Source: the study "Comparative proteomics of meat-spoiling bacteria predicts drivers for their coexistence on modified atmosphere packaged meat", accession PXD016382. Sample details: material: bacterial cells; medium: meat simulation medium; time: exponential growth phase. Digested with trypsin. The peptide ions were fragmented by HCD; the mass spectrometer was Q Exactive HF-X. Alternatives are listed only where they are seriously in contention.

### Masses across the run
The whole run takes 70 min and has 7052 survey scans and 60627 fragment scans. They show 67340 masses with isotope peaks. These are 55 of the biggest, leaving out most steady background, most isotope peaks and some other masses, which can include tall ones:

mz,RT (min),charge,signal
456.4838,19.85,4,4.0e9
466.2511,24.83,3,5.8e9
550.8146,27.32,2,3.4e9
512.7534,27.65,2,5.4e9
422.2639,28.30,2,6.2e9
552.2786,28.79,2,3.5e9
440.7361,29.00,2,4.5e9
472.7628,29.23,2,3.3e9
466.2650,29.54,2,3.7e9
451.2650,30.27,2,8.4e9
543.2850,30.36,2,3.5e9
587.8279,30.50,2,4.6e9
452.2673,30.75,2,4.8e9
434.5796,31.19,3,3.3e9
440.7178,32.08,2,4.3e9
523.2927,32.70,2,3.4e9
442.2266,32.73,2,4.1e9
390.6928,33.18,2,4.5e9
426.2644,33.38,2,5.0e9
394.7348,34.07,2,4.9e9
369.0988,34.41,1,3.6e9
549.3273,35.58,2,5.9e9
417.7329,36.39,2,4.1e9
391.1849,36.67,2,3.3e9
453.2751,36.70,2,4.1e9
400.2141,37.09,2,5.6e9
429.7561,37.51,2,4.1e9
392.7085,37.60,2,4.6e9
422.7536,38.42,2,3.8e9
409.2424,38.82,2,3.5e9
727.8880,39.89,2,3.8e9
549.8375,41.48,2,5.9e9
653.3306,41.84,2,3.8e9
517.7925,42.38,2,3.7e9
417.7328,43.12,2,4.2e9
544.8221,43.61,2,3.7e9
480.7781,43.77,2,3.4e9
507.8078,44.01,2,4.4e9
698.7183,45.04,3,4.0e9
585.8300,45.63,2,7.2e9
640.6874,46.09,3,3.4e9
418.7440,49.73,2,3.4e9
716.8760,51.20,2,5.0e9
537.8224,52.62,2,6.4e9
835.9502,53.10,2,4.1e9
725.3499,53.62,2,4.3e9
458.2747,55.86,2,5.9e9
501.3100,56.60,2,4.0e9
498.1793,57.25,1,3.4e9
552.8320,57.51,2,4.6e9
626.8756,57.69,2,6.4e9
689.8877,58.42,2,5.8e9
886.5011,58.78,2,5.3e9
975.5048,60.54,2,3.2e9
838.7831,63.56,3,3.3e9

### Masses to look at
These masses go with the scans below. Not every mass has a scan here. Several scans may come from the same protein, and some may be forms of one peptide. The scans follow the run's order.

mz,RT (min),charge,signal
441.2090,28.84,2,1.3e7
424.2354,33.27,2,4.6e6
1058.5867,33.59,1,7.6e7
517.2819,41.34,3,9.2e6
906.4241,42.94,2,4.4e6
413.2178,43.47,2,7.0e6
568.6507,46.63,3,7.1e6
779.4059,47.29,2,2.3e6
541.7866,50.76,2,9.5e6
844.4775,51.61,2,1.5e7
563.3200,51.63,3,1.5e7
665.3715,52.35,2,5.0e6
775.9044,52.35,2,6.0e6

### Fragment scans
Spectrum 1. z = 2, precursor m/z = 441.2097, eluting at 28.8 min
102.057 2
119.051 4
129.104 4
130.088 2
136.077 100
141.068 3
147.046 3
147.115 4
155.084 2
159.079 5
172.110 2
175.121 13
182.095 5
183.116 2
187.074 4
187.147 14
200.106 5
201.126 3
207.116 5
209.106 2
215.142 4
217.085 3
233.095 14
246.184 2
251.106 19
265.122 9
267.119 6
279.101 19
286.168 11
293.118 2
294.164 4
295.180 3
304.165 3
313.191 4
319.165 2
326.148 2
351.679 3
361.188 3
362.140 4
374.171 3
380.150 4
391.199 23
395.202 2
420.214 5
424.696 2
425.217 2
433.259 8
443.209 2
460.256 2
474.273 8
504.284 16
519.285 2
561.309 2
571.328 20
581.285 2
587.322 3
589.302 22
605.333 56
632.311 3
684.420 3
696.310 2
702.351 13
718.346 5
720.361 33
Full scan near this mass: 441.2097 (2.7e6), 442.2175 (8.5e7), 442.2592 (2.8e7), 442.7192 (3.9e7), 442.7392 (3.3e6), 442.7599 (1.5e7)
Call: YEDLGER, 99%
From: ATP-dependent DNA helicase RecG (recG, A0ABS7V3D6)
Ion assignments:
102.057 2 E immonium
119.051 4 unknown
129.104 4 unknown
130.088 2 unknown
136.077 100 Y immonium
141.068 3 unknown
147.046 3 unknown
147.115 4 unknown
155.084 2 unknown
159.079 5 unknown
172.110 2 unknown
175.121 13 y1+
182.095 5 unknown
183.116 2 unknown
187.074 4 unknown
187.147 14 unknown
200.106 5 unknown
201.126 3 unknown
207.116 5 unknown
209.106 2 unknown
215.142 4 unknown
217.085 3 unknown
233.095 14 unknown
246.184 2 unknown
251.106 19 unknown
265.122 9 a2+
267.119 6 unknown
279.101 19 unknown
286.168 11 unknown
293.118 2 b2+
294.164 4 unknown
295.180 3 unknown
304.165 3 y2+
313.191 4 unknown
319.165 2 unknown
326.148 2 unknown
351.679 3 unknown
361.188 3 y3+
362.140 4 unknown
374.171 3 unknown
380.150 4 a3+
391.199 23 unknown
395.202 2 unknown
420.214 5 unknown
424.696 2 unknown
425.217 2 unknown
433.259 8 unknown
443.209 2 unknown
460.256 2 unknown
474.273 8 y4+
504.284 16 unknown
519.285 2 unknown
561.309 2 unknown
571.328 20 unknown
581.285 2 unknown
587.322 3 unknown
589.302 22 y5+
605.333 56 unknown
632.311 3 unknown
684.420 3 unknown
696.310 2 unknown
702.351 13 unknown
718.346 5 y6+
720.361 33 unknown

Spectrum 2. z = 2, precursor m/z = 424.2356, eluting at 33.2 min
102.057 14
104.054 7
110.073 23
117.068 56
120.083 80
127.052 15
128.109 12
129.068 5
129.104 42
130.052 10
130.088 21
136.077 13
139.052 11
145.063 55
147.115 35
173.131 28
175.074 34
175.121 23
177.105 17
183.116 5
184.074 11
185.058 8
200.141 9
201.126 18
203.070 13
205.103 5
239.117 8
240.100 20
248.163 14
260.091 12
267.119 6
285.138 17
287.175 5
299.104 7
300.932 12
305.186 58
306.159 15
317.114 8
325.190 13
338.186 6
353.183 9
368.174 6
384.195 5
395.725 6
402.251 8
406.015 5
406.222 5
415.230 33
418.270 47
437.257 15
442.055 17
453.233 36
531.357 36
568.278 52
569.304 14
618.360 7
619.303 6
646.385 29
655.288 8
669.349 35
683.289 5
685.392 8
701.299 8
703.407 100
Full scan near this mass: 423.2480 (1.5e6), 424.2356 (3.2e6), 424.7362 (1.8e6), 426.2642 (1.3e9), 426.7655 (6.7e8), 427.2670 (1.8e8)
Call: GSGDILGTK, 99%
From: ATP-dependent DNA helicase RecG (recG, A0ABS7V3D6)
Ion assignments:
102.057 14 unknown
104.054 7 unknown
110.073 23 unknown
117.068 56 a2+
120.083 80 unknown
127.052 15 b2-H2O+
128.109 12 unknown
129.068 5 unknown
129.104 42 y1-H2O+
130.052 10 unknown
130.088 21 y1-NH3+
136.077 13 unknown
139.052 11 unknown
145.063 55 b2+
147.115 35 y1+
173.131 28 unknown
175.074 34 unknown
175.121 23 unknown
177.105 17 unknown
183.116 5 unknown
184.074 11 b3-H2O+
185.058 8 unknown
200.141 9 unknown
201.126 18 y4-NH3++
203.070 13 unknown
205.103 5 unknown
239.117 8 unknown
240.100 20 unknown
248.163 14 y2+
260.091 12 internal-SGD
267.119 6 unknown
285.138 17 unknown
287.175 5 y3-H2O+
299.104 7 b4-H2O+
300.932 12 unknown
305.186 58 y3+
306.159 15 unknown
317.114 8 b4+
325.190 13 unknown
338.186 6 unknown
353.183 9 unknown
368.174 6 unknown
384.195 5 unknown
395.725 6 y8++
402.251 8 unknown
406.015 5 unknown
406.222 5 unknown
415.230 33 precursor-H2O++
418.270 47 y4+
437.257 15 unknown
442.055 17 unknown
453.233 36 unknown
531.357 36 y5+
568.278 52 unknown
569.304 14 unknown
618.360 7 unknown
619.303 6 unknown
646.385 29 y6+
655.288 8 unknown
669.349 35 unknown
683.289 5 unknown
685.392 8 y7-H2O+
701.299 8 unknown
703.407 100 y7+

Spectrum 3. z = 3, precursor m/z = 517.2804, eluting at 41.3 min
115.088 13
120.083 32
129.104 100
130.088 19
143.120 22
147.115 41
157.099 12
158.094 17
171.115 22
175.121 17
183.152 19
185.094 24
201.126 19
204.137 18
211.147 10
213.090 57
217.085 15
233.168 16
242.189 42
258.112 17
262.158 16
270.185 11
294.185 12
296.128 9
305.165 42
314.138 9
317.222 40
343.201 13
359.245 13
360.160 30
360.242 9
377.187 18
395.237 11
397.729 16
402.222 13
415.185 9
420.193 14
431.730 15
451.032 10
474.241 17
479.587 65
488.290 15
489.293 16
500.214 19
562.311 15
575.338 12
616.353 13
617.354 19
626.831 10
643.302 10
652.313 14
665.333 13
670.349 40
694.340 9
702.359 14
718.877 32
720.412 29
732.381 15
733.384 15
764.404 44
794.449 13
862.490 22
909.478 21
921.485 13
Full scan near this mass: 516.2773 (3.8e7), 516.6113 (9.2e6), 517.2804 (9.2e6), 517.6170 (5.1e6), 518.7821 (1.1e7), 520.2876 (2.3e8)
Call: IPSETLDGDKVTFK, 50% / LPSETLDGDKVTFK, 50%
From: ATP-dependent DNA helicase RecG (recG, A0ABS7V3D6)
Ion assignments, taking the likeliest candidate:
115.088 13 unknown
120.083 32 F immonium
129.104 100 y1-H2O+
130.088 19 y1-NH3+
143.120 22 unknown
147.115 41 y1+
157.099 12 unknown
158.094 17 unknown
171.115 22 unknown
175.121 17 unknown
183.152 19 a2+
185.094 24 unknown
201.126 19 unknown
204.137 18 unknown
211.147 10 b2+
213.090 57 unknown
217.085 15 unknown
233.168 16 unknown
242.189 42 unknown
258.112 17 unknown
262.158 16 unknown
270.185 11 a3+
294.185 12 y2+
296.128 9 internal-PSE-H2O
305.165 42 unknown
314.138 9 internal-PSE
317.222 40 unknown
343.201 13 internal-DKV
359.245 13 unknown
360.160 30 unknown
360.242 9 unknown
377.187 18 unknown
395.237 11 y3+
397.729 16 y7++
402.222 13 unknown
415.185 9 internal-PSET
420.193 14 unknown
431.730 15 unknown
451.032 10 unknown
474.241 17 unknown
479.587 65 y13+++
488.290 15 unknown
489.293 16 unknown
500.214 19 unknown
562.311 15 y10++
575.338 12 unknown
616.353 13 unknown
617.354 19 unknown
626.831 10 y11++
643.302 10 internal-PSETLD
652.313 14 unknown
665.333 13 unknown
670.349 40 y12++
694.340 9 unknown
702.359 14 b13++
718.877 32 y13++
720.412 29 unknown
732.381 15 unknown
733.384 15 unknown
764.404 44 unknown
794.449 13 y7+
862.490 22 unknown
909.478 21 y8+
921.485 13 unknown

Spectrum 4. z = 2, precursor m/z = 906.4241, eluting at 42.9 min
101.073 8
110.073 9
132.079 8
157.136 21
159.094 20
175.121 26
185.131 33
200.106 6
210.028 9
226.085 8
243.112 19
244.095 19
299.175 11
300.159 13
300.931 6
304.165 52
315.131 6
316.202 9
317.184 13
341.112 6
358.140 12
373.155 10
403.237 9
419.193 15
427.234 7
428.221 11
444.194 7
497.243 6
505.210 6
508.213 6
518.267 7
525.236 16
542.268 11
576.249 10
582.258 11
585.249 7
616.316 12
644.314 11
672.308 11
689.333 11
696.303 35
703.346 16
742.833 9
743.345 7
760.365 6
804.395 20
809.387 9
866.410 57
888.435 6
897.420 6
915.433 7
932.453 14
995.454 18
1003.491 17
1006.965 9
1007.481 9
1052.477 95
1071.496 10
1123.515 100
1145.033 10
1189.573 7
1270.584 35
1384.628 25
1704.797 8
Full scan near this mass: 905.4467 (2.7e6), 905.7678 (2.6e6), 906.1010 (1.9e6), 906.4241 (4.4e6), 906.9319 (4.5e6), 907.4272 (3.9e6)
Call: LADQNFAGEGINYDER, 99%
From: ATP-dependent DNA helicase RecG (recG, A0ABS7V3D6)
Ion assignments:
101.073 8 Q immonium
110.073 9 unknown
132.079 8 unknown
157.136 21 a2+
159.094 20 unknown
175.121 26 y1+
185.131 33 b2+
200.106 6 unknown
210.028 9 unknown
226.085 8 unknown
243.112 19 internal-QN
244.095 19 internal-DQ
299.175 11 unknown
300.159 13 b3+
300.931 6 unknown
304.165 52 y2+
315.131 6 internal-ADQ
316.202 9 unknown
317.184 13 unknown
341.112 6 unknown
358.140 12 internal-DQN
373.155 10 unknown
403.237 9 unknown
419.193 15 y3+
427.234 7 unknown
428.221 11 b4+
444.194 7 unknown
497.243 6 unknown
505.210 6 internal-DQNF
508.213 6 unknown
518.267 7 unknown
525.236 16 b5-NH3+
542.268 11 b5+
576.249 10 unknown
582.258 11 y4+
585.249 7 unknown
616.316 12 unknown
644.314 11 unknown
672.308 11 b6-NH3+
689.333 11 b6+
696.303 35 y5+
703.346 16 unknown
742.833 9 unknown
743.345 7 b7-NH3+
760.365 6 b7+
804.395 20 unknown
809.387 9 y6+
866.410 57 y7+
888.435 6 unknown
897.420 6 precursor-H2O++
915.433 7 unknown
932.453 14 unknown
995.454 18 y8+
1003.491 17 unknown
1006.965 9 unknown
1007.481 9 unknown
1052.477 95 y9+
1071.496 10 unknown
1123.515 100 y10+
1145.033 10 unknown
1189.573 7 unknown
1270.584 35 y11+
1384.628 25 y12+
1704.797 8 unknown

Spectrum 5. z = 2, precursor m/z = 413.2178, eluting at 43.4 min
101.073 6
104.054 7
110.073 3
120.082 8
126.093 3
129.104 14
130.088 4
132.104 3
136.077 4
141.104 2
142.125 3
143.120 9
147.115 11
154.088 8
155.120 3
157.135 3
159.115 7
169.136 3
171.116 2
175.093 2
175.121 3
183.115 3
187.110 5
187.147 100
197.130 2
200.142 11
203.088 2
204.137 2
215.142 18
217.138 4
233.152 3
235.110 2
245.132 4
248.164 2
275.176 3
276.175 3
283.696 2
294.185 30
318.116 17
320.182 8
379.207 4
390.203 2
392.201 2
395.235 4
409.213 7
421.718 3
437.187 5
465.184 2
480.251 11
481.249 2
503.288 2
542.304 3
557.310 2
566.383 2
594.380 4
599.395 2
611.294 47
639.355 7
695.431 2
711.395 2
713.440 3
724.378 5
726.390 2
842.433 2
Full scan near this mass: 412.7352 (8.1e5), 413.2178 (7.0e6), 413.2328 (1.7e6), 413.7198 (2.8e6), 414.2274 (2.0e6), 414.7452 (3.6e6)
Call: TLMADFK, 99%
From: ATP-dependent DNA helicase RecG (recG, A0ABS7V3D6)
Ion assignments:
101.073 6 unknown
104.054 7 M immonium
110.073 3 unknown
120.082 8 F immonium
126.093 3 unknown
129.104 14 y1-H2O+
130.088 4 y1-NH3+
132.104 3 unknown
136.077 4 unknown
141.104 2 unknown
142.125 3 unknown
143.120 9 unknown
147.115 11 y1+
154.088 8 unknown
155.120 3 unknown
157.135 3 unknown
159.115 7 unknown
169.136 3 unknown
171.116 2 unknown
175.093 2 internal-MA-CO
175.121 3 unknown
183.115 3 unknown
187.110 5 unknown
187.147 100 a2+
197.130 2 b2-H2O+
200.142 11 unknown
203.088 2 internal-MA
204.137 2 unknown
215.142 18 b2+
217.138 4 unknown
233.152 3 unknown
235.110 2 unknown
245.132 4 unknown
248.164 2 unknown
275.176 3 unknown
276.175 3 y2-H2O+
283.696 2 unknown
294.185 30 y2+
318.116 17 internal-MAD
320.182 8 unknown
379.207 4 unknown
390.203 2 unknown
392.201 2 unknown
395.235 4 unknown
409.213 7 y3+
421.718 3 unknown
437.187 5 unknown
465.184 2 internal-MADF
480.251 11 y4+
481.249 2 unknown
503.288 2 unknown
542.304 3 unknown
557.310 2 unknown
566.383 2 unknown
594.380 4 unknown
599.395 2 unknown
611.294 47 y5+
639.355 7 unknown
695.431 2 unknown
711.395 2 unknown
713.440 3 unknown
724.378 5 y6+
726.390 2 unknown
842.433 2 unknown
Likely interfering peptide: VSPFFTK (2+), giving b2+ 187.110, y2+ 248.164, y3+ 395.235, y4+ 542.304, y5+ 639.355, y6+ 726.390

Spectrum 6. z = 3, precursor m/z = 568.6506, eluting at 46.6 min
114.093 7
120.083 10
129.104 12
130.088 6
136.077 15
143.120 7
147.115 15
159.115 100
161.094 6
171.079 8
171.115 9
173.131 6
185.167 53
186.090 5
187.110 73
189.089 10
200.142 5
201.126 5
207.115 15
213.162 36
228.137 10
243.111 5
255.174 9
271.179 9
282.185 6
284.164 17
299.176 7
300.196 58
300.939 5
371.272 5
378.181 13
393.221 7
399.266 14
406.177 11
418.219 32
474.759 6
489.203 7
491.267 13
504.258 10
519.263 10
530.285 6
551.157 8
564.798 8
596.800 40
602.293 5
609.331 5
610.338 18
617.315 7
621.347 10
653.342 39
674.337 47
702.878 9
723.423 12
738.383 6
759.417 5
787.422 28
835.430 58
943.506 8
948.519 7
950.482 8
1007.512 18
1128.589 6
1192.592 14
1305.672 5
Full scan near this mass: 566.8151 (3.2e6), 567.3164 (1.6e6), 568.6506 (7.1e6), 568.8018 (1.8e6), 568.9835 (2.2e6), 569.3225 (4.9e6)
Call: SVLVLGGAGYIGSHM(+15.99)VK, 99%
From: UDP-glucose 4-epimerase (galE, A0AB35G1G7)
Ion assignments:
114.093 7 unknown
120.083 10 unknown
129.104 12 y1-H2O+
130.088 6 y1-NH3+
136.077 15 Y immonium
143.120 7 internal-LG-CO
147.115 15 y1+
159.115 100 a2+
161.094 6 unknown
171.079 8 unknown
171.115 9 internal-LG
173.131 6 unknown
185.167 53 internal-VL-CO
186.090 5 internal-GGA
187.110 73 b2+
189.089 10 unknown
200.142 5 unknown
201.126 5 unknown
207.115 15 unknown
213.162 36 internal-VL
228.137 10 internal-LGG
243.111 5 internal-GGAG
255.174 9 unknown
271.179 9 unknown
282.185 6 b3-H2O+
284.164 17 unknown
299.176 7 internal-LGGA
300.196 58 b3+
300.939 5 unknown
371.272 5 a4+
378.181 13 unknown
393.221 7 y3+
399.266 14 b4+
406.177 11 unknown
418.219 32 unknown
474.759 6 unknown
489.203 7 unknown
491.267 13 unknown
504.258 10 y9++
519.263 10 unknown
530.285 6 y4+
551.157 8 unknown
564.798 8 y12-CH4SO++
596.800 40 y12++
602.293 5 unknown
609.331 5 unknown
610.338 18 y6-CH4SO+
617.315 7 y5+
621.347 10 y13-CH4SO++
653.342 39 y13++
674.337 47 y6+
702.878 9 y14++
723.423 12 y7-CH4SO+
738.383 6 unknown
759.417 5 y15++
787.422 28 y7+
835.430 58 unknown
943.506 8 y9-CH4SO+
948.519 7 unknown
950.482 8 y8+
1007.512 18 y9+
1128.589 6 y12-CH4SO+
1192.592 14 y12+
1305.672 5 y13+

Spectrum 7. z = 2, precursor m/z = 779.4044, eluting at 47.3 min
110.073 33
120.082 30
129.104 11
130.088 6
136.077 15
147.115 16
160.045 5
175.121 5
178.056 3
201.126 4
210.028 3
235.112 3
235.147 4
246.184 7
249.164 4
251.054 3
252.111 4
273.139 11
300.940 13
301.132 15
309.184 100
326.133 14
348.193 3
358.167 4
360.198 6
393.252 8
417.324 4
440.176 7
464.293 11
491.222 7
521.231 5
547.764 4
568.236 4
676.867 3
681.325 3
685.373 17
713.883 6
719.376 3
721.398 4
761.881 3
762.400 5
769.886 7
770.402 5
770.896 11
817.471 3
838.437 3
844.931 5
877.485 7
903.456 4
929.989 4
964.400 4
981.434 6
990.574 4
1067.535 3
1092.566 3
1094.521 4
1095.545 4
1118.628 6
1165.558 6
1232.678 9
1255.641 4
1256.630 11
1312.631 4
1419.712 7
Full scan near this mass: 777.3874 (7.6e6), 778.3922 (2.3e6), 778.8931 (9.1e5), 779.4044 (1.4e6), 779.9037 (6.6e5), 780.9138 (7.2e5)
Call: MGHNQLDNAIAFVK, 99%
From: ATP-dependent DNA helicase RecG (recG, A0ABS7V3D6)
Ion assignments:
110.073 33 H immonium
120.082 30 F immonium
129.104 11 y1-H2O+
130.088 6 y1-NH3+
136.077 15 unknown
147.115 16 y1+
160.045 5 unknown
175.121 5 unknown
178.056 3 unknown
201.126 4 unknown
210.028 3 unknown
235.112 3 unknown
235.147 4 unknown
246.184 7 y2+
249.164 4 unknown
251.054 3 unknown
252.111 4 internal-HN
273.139 11 unknown
300.940 13 unknown
301.132 15 unknown
309.184 100 unknown
326.133 14 b3+
348.193 3 unknown
358.167 4 unknown
360.198 6 unknown
393.252 8 y3+
417.324 4 unknown
440.176 7 b4+
464.293 11 y4+
491.222 7 b9++
521.231 5 unknown
547.764 4 b10++
568.236 4 b5+
676.867 3 y12-NH3++
681.325 3 b6+
685.373 17 y12++
713.883 6 y13++
719.376 3 unknown
721.398 4 unknown
761.881 3 unknown
762.400 5 unknown
769.886 7 unknown
770.402 5 precursor-H2O++
770.896 11 precursor-NH3++
817.471 3 unknown
838.437 3 unknown
844.931 5 unknown
877.485 7 y8+
903.456 4 unknown
929.989 4 unknown
964.400 4 b9-NH3+
981.434 6 b9+
990.574 4 y9+
1067.535 3 unknown
1092.566 3 unknown
1094.521 4 b10+
1095.545 4 unknown
1118.628 6 y10+
1165.558 6 b11+
1232.678 9 y11+
1255.641 4 unknown
1256.630 11 unknown
1312.631 4 b12+
1419.712 7 unknown

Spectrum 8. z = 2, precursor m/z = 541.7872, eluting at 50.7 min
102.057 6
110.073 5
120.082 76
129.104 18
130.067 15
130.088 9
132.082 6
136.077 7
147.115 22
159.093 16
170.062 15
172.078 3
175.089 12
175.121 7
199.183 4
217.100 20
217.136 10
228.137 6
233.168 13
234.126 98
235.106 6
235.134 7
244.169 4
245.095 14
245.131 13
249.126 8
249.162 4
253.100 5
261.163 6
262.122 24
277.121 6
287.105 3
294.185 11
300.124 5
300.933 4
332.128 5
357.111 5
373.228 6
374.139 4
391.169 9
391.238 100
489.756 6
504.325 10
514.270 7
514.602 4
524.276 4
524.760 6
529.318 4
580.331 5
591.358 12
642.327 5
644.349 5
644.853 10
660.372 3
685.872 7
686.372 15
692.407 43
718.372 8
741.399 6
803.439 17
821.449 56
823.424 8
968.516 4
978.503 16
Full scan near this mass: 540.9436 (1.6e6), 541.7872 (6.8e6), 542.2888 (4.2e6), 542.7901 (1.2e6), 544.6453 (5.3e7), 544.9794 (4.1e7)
Call: NFETSLPFK, 99%
From: ATP-dependent DNA helicase RecG (recG, A0ABS7V3D6)
Ion assignments:
102.057 6 E immonium
110.073 5 unknown
120.082 76 F immonium
129.104 18 y1-H2O+
130.067 15 unknown
130.088 9 y1-NH3+
132.082 6 unknown
136.077 7 unknown
147.115 22 y1+
159.093 16 unknown
170.062 15 unknown
172.078 3 unknown
175.089 12 unknown
175.121 7 unknown
199.183 4 unknown
217.100 20 unknown
217.136 10 internal-PF-CO
228.137 6 unknown
233.168 13 unknown
234.126 98 a2+
235.106 6 unknown
235.134 7 unknown
244.169 4 unknown
245.095 14 b2-NH3+
245.131 13 internal-PF
249.126 8 internal-FE-CO
249.162 4 unknown
253.100 5 unknown
261.163 6 unknown
262.122 24 b2+
277.121 6 internal-FE
287.105 3 unknown
294.185 11 y2+
300.124 5 unknown
300.933 4 unknown
332.128 5 unknown
357.111 5 unknown
373.228 6 y3-H2O+
374.139 4 b3-NH3+
391.169 9 b3+
391.238 100 y3+
489.756 6 unknown
504.325 10 y4+
514.270 7 unknown
514.602 4 unknown
524.276 4 unknown
524.760 6 unknown
529.318 4 unknown
580.331 5 unknown
591.358 12 y5+
642.327 5 unknown
644.349 5 unknown
644.853 10 unknown
660.372 3 unknown
685.872 7 unknown
686.372 15 unknown
692.407 43 y6+
718.372 8 unknown
741.399 6 unknown
803.439 17 y7-H2O+
821.449 56 y7+
823.424 8 unknown
968.516 4 y8+
978.503 16 unknown

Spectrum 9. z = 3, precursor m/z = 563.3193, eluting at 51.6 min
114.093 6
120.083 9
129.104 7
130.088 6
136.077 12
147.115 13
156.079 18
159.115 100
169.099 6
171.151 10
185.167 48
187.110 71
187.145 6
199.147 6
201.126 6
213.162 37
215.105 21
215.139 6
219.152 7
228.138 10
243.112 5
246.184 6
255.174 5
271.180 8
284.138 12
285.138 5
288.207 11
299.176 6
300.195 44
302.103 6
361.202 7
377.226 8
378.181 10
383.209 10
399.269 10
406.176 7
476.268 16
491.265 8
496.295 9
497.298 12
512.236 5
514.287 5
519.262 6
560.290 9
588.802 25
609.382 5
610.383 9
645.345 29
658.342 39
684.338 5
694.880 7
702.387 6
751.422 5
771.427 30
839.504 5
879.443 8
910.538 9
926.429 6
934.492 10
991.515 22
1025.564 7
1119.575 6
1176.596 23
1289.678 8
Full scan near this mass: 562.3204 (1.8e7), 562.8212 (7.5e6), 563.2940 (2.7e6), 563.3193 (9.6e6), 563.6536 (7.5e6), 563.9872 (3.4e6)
Compared with scan 6, this peptide measures about 15.99 Da lighter. Shared peaks include scan 6's b2+, b3+, b4+ and y1+. Shifted by that mass: scan 6's y3+ to 377.226, y4+ to 514.287, y6+ to 658.342, y7+ to 771.427, y8+ to 934.492.
Call: SVLVLGGAGYIGSHMVK, 99%
From: UDP-glucose 4-epimerase (galE, A0AB35G1G7)
Ion assignments:
114.093 6 unknown
120.083 9 unknown
129.104 7 y1-H2O+
130.088 6 y1-NH3+
136.077 12 Y immonium
147.115 13 y1+
156.079 18 unknown
159.115 100 a2+
169.099 6 b2-H2O+
171.151 10 unknown
185.167 48 internal-VL-CO
187.110 71 b2+
187.145 6 unknown
199.147 6 unknown
201.126 6 unknown
213.162 37 internal-VL
215.105 21 unknown
215.139 6 unknown
219.152 7 unknown
228.138 10 internal-LGG
243.112 5 internal-GGAG
246.184 6 y2+
255.174 5 unknown
271.180 8 unknown
284.138 12 unknown
285.138 5 unknown
288.207 11 unknown
299.176 6 internal-LGGA
300.195 44 b3+
302.103 6 unknown
361.202 7 unknown
377.226 8 y3+
378.181 10 unknown
383.209 10 unknown
399.269 10 b4+
406.176 7 unknown
476.268 16 unknown
491.265 8 unknown
496.295 9 unknown
497.298 12 unknown
512.236 5 unknown
514.287 5 y4+
519.262 6 unknown
560.290 9 y11++
588.802 25 y12++
609.382 5 unknown
610.383 9 unknown
645.345 29 y13++
658.342 39 y6+
684.338 5 unknown
694.880 7 y14++
702.387 6 unknown
751.422 5 y15++
771.427 30 y7+
839.504 5 unknown
879.443 8 unknown
910.538 9 unknown
926.429 6 unknown
934.492 10 y8+
991.515 22 y9+
1025.564 7 unknown
1119.575 6 y11+
1176.596 23 y12+
1289.678 8 y13+

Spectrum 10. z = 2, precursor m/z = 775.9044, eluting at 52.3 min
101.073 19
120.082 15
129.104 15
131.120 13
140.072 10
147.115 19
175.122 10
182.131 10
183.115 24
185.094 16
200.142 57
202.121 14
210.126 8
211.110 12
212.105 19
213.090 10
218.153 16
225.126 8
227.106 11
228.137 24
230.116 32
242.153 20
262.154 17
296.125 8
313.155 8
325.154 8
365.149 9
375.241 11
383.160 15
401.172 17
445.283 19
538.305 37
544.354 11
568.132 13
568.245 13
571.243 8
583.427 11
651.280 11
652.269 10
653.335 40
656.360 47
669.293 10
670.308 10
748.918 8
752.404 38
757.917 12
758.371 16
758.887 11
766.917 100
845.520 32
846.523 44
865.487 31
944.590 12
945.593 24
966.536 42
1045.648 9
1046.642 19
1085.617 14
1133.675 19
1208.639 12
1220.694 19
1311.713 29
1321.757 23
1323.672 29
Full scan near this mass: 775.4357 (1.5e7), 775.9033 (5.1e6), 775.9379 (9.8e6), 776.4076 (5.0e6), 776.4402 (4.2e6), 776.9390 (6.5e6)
Call: QVDNQTLVDYLSR, 99%
From: ATP-dependent DNA helicase RecG (recG, A0ABS7V3D6)
Ion assignments:
101.073 19 a1+
120.082 15 unknown
129.104 15 unknown
131.120 13 unknown
140.072 10 unknown
147.115 19 unknown
175.122 10 y1+
182.131 10 unknown
183.115 24 unknown
185.094 16 unknown
200.142 57 a2+
202.121 14 unknown
210.126 8 b2-H2O+
211.110 12 b2-NH3+
212.105 19 unknown
213.090 10 unknown
218.153 16 unknown
225.126 8 unknown
227.106 11 unknown
228.137 24 b2+
230.116 32 unknown
242.153 20 unknown
262.154 17 y2+
296.125 8 unknown
313.155 8 unknown
325.154 8 b3-H2O+
365.149 9 unknown
375.241 11 y3+
383.160 15 unknown
401.172 17 unknown
445.283 19 unknown
538.305 37 y4+
544.354 11 unknown
568.132 13 unknown
568.245 13 b5-NH3+
571.243 8 unknown
583.427 11 unknown
651.280 11 unknown
652.269 10 unknown
653.335 40 y5+
656.360 47 unknown
669.293 10 b6-NH3+
670.308 10 unknown
748.918 8 unknown
752.404 38 y6+
757.917 12 unknown
758.371 16 unknown
758.887 11 unknown
766.917 100 unknown
845.520 32 unknown
846.523 44 unknown
865.487 31 y7+
944.590 12 unknown
945.593 24 unknown
966.536 42 y8+
1045.648 9 unknown
1046.642 19 unknown
1085.617 14 unknown
1133.675 19 unknown
1208.639 12 y10+
1220.694 19 unknown
1311.713 29 unknown
1321.757 23 unknown
1323.672 29 y11+
Likely interfering peptide: QTTSSTVSTLVNLAK (2+), giving y1+ 147.115, y2+ 218.153, b2+ 230.116, y4+ 445.283, y5+ 544.354, y8+ 845.520, y9+ 944.590

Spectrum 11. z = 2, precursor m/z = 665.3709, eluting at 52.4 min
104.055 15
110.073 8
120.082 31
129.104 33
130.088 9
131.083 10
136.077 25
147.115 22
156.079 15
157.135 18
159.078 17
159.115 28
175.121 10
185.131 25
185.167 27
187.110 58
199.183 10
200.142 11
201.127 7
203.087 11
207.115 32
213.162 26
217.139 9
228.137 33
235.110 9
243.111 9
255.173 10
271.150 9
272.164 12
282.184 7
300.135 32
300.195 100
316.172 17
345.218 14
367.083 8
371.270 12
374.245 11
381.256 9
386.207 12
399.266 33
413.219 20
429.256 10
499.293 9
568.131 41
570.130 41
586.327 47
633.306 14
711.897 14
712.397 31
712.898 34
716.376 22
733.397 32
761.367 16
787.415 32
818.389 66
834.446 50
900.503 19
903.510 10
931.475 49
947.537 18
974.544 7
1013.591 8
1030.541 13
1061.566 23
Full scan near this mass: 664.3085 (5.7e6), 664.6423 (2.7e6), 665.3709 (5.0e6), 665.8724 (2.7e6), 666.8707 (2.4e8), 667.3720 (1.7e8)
Against scan 9, the neutral mass is about 358.21 Da lighter. Recurring here: that scan's b2+, b3+ and b4+. Moved by the same mass: scan 9's y4+ to 156.079 (y1+ here), y6+ to 300.135 (y3+ here), y7+ to 413.219 (y4+ here), y9+ to 633.306 (y6+ here), y11+ to 761.367 (y8+ here).
Call: SVLVLGGAGYIGSH, 99%
From: UDP-glucose 4-epimerase (galE, A0AB35G1G7)
Ion assignments:
104.055 15 unknown
110.073 8 H immonium
120.082 31 unknown
129.104 33 unknown
130.088 9 unknown
131.083 10 unknown
136.077 25 Y immonium
147.115 22 unknown
156.079 15 y1+
157.135 18 unknown
159.078 17 unknown
159.115 28 a2+
175.121 10 unknown
185.131 25 unknown
185.167 27 unknown
187.110 58 b2+
199.183 10 unknown
200.142 11 unknown
201.127 7 unknown
203.087 11 unknown
207.115 32 unknown
213.162 26 unknown
217.139 9 unknown
228.137 33 internal-LGG
235.110 9 unknown
243.111 9 y2+
255.173 10 unknown
271.150 9 unknown
272.164 12 unknown
282.184 7 b3-H2O+
300.135 32 y3+
300.195 100 b3+
316.172 17 unknown
345.218 14 unknown
367.083 8 unknown
371.270 12 a4+
374.245 11 unknown
381.256 9 b4-H2O+
386.207 12 unknown
399.266 33 b4+
413.219 20 y4+
429.256 10 unknown
499.293 9 unknown
568.131 41 unknown
570.130 41 unknown
586.327 47 unknown
633.306 14 y6+
711.897 14 unknown
712.397 31 unknown
712.898 34 unknown
716.376 22 unknown
733.397 32 unknown
761.367 16 y8+
787.415 32 unknown
818.389 66 y9+
834.446 50 unknown
900.503 19 unknown
903.510 10 unknown
931.475 49 y10+
947.537 18 unknown
974.544 7 unknown
1013.591 8 unknown
1030.541 13 y11+
1061.566 23 unknown

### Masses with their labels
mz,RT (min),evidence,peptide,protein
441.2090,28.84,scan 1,YEDLGER,recG
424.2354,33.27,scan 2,GSGDILGTK,recG
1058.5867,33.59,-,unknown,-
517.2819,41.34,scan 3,IPSETLDGDKVTFK (I or L uncertain),recG
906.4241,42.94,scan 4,LADQNFAGEGINYDER,recG
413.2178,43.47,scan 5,TLMADFK,recG
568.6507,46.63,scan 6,SVLVLGGAGYIGSHM(+15.99)VK,galE
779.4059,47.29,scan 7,MGHNQLDNAIAFVK,recG
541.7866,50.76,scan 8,NFETSLPFK,recG
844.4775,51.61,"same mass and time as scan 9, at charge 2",SVLVLGGAGYIGSHMVK,galE
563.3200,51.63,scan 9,SVLVLGGAGYIGSHMVK,galE
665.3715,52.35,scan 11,SVLVLGGAGYIGSH,galE
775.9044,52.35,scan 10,QVDNQTLVDYLSR,recG

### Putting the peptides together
- Scans 1, 2, 3, 4, 5, 7, 8 and 10: 8 peptides of ATP-dependent DNA helicase RecG (recG, A0ABS7V3D6). These scans cover residues 41-61, 223-238, 242-250, 443-456, 513-519, 609-617 and 655-667 of its 676 residues.
- Scans 6, 9 and 11: 2 peptides of UDP-glucose 4-epimerase (galE, A0AB35G1G7). These scans cover residues 2-18 of its 330 residues.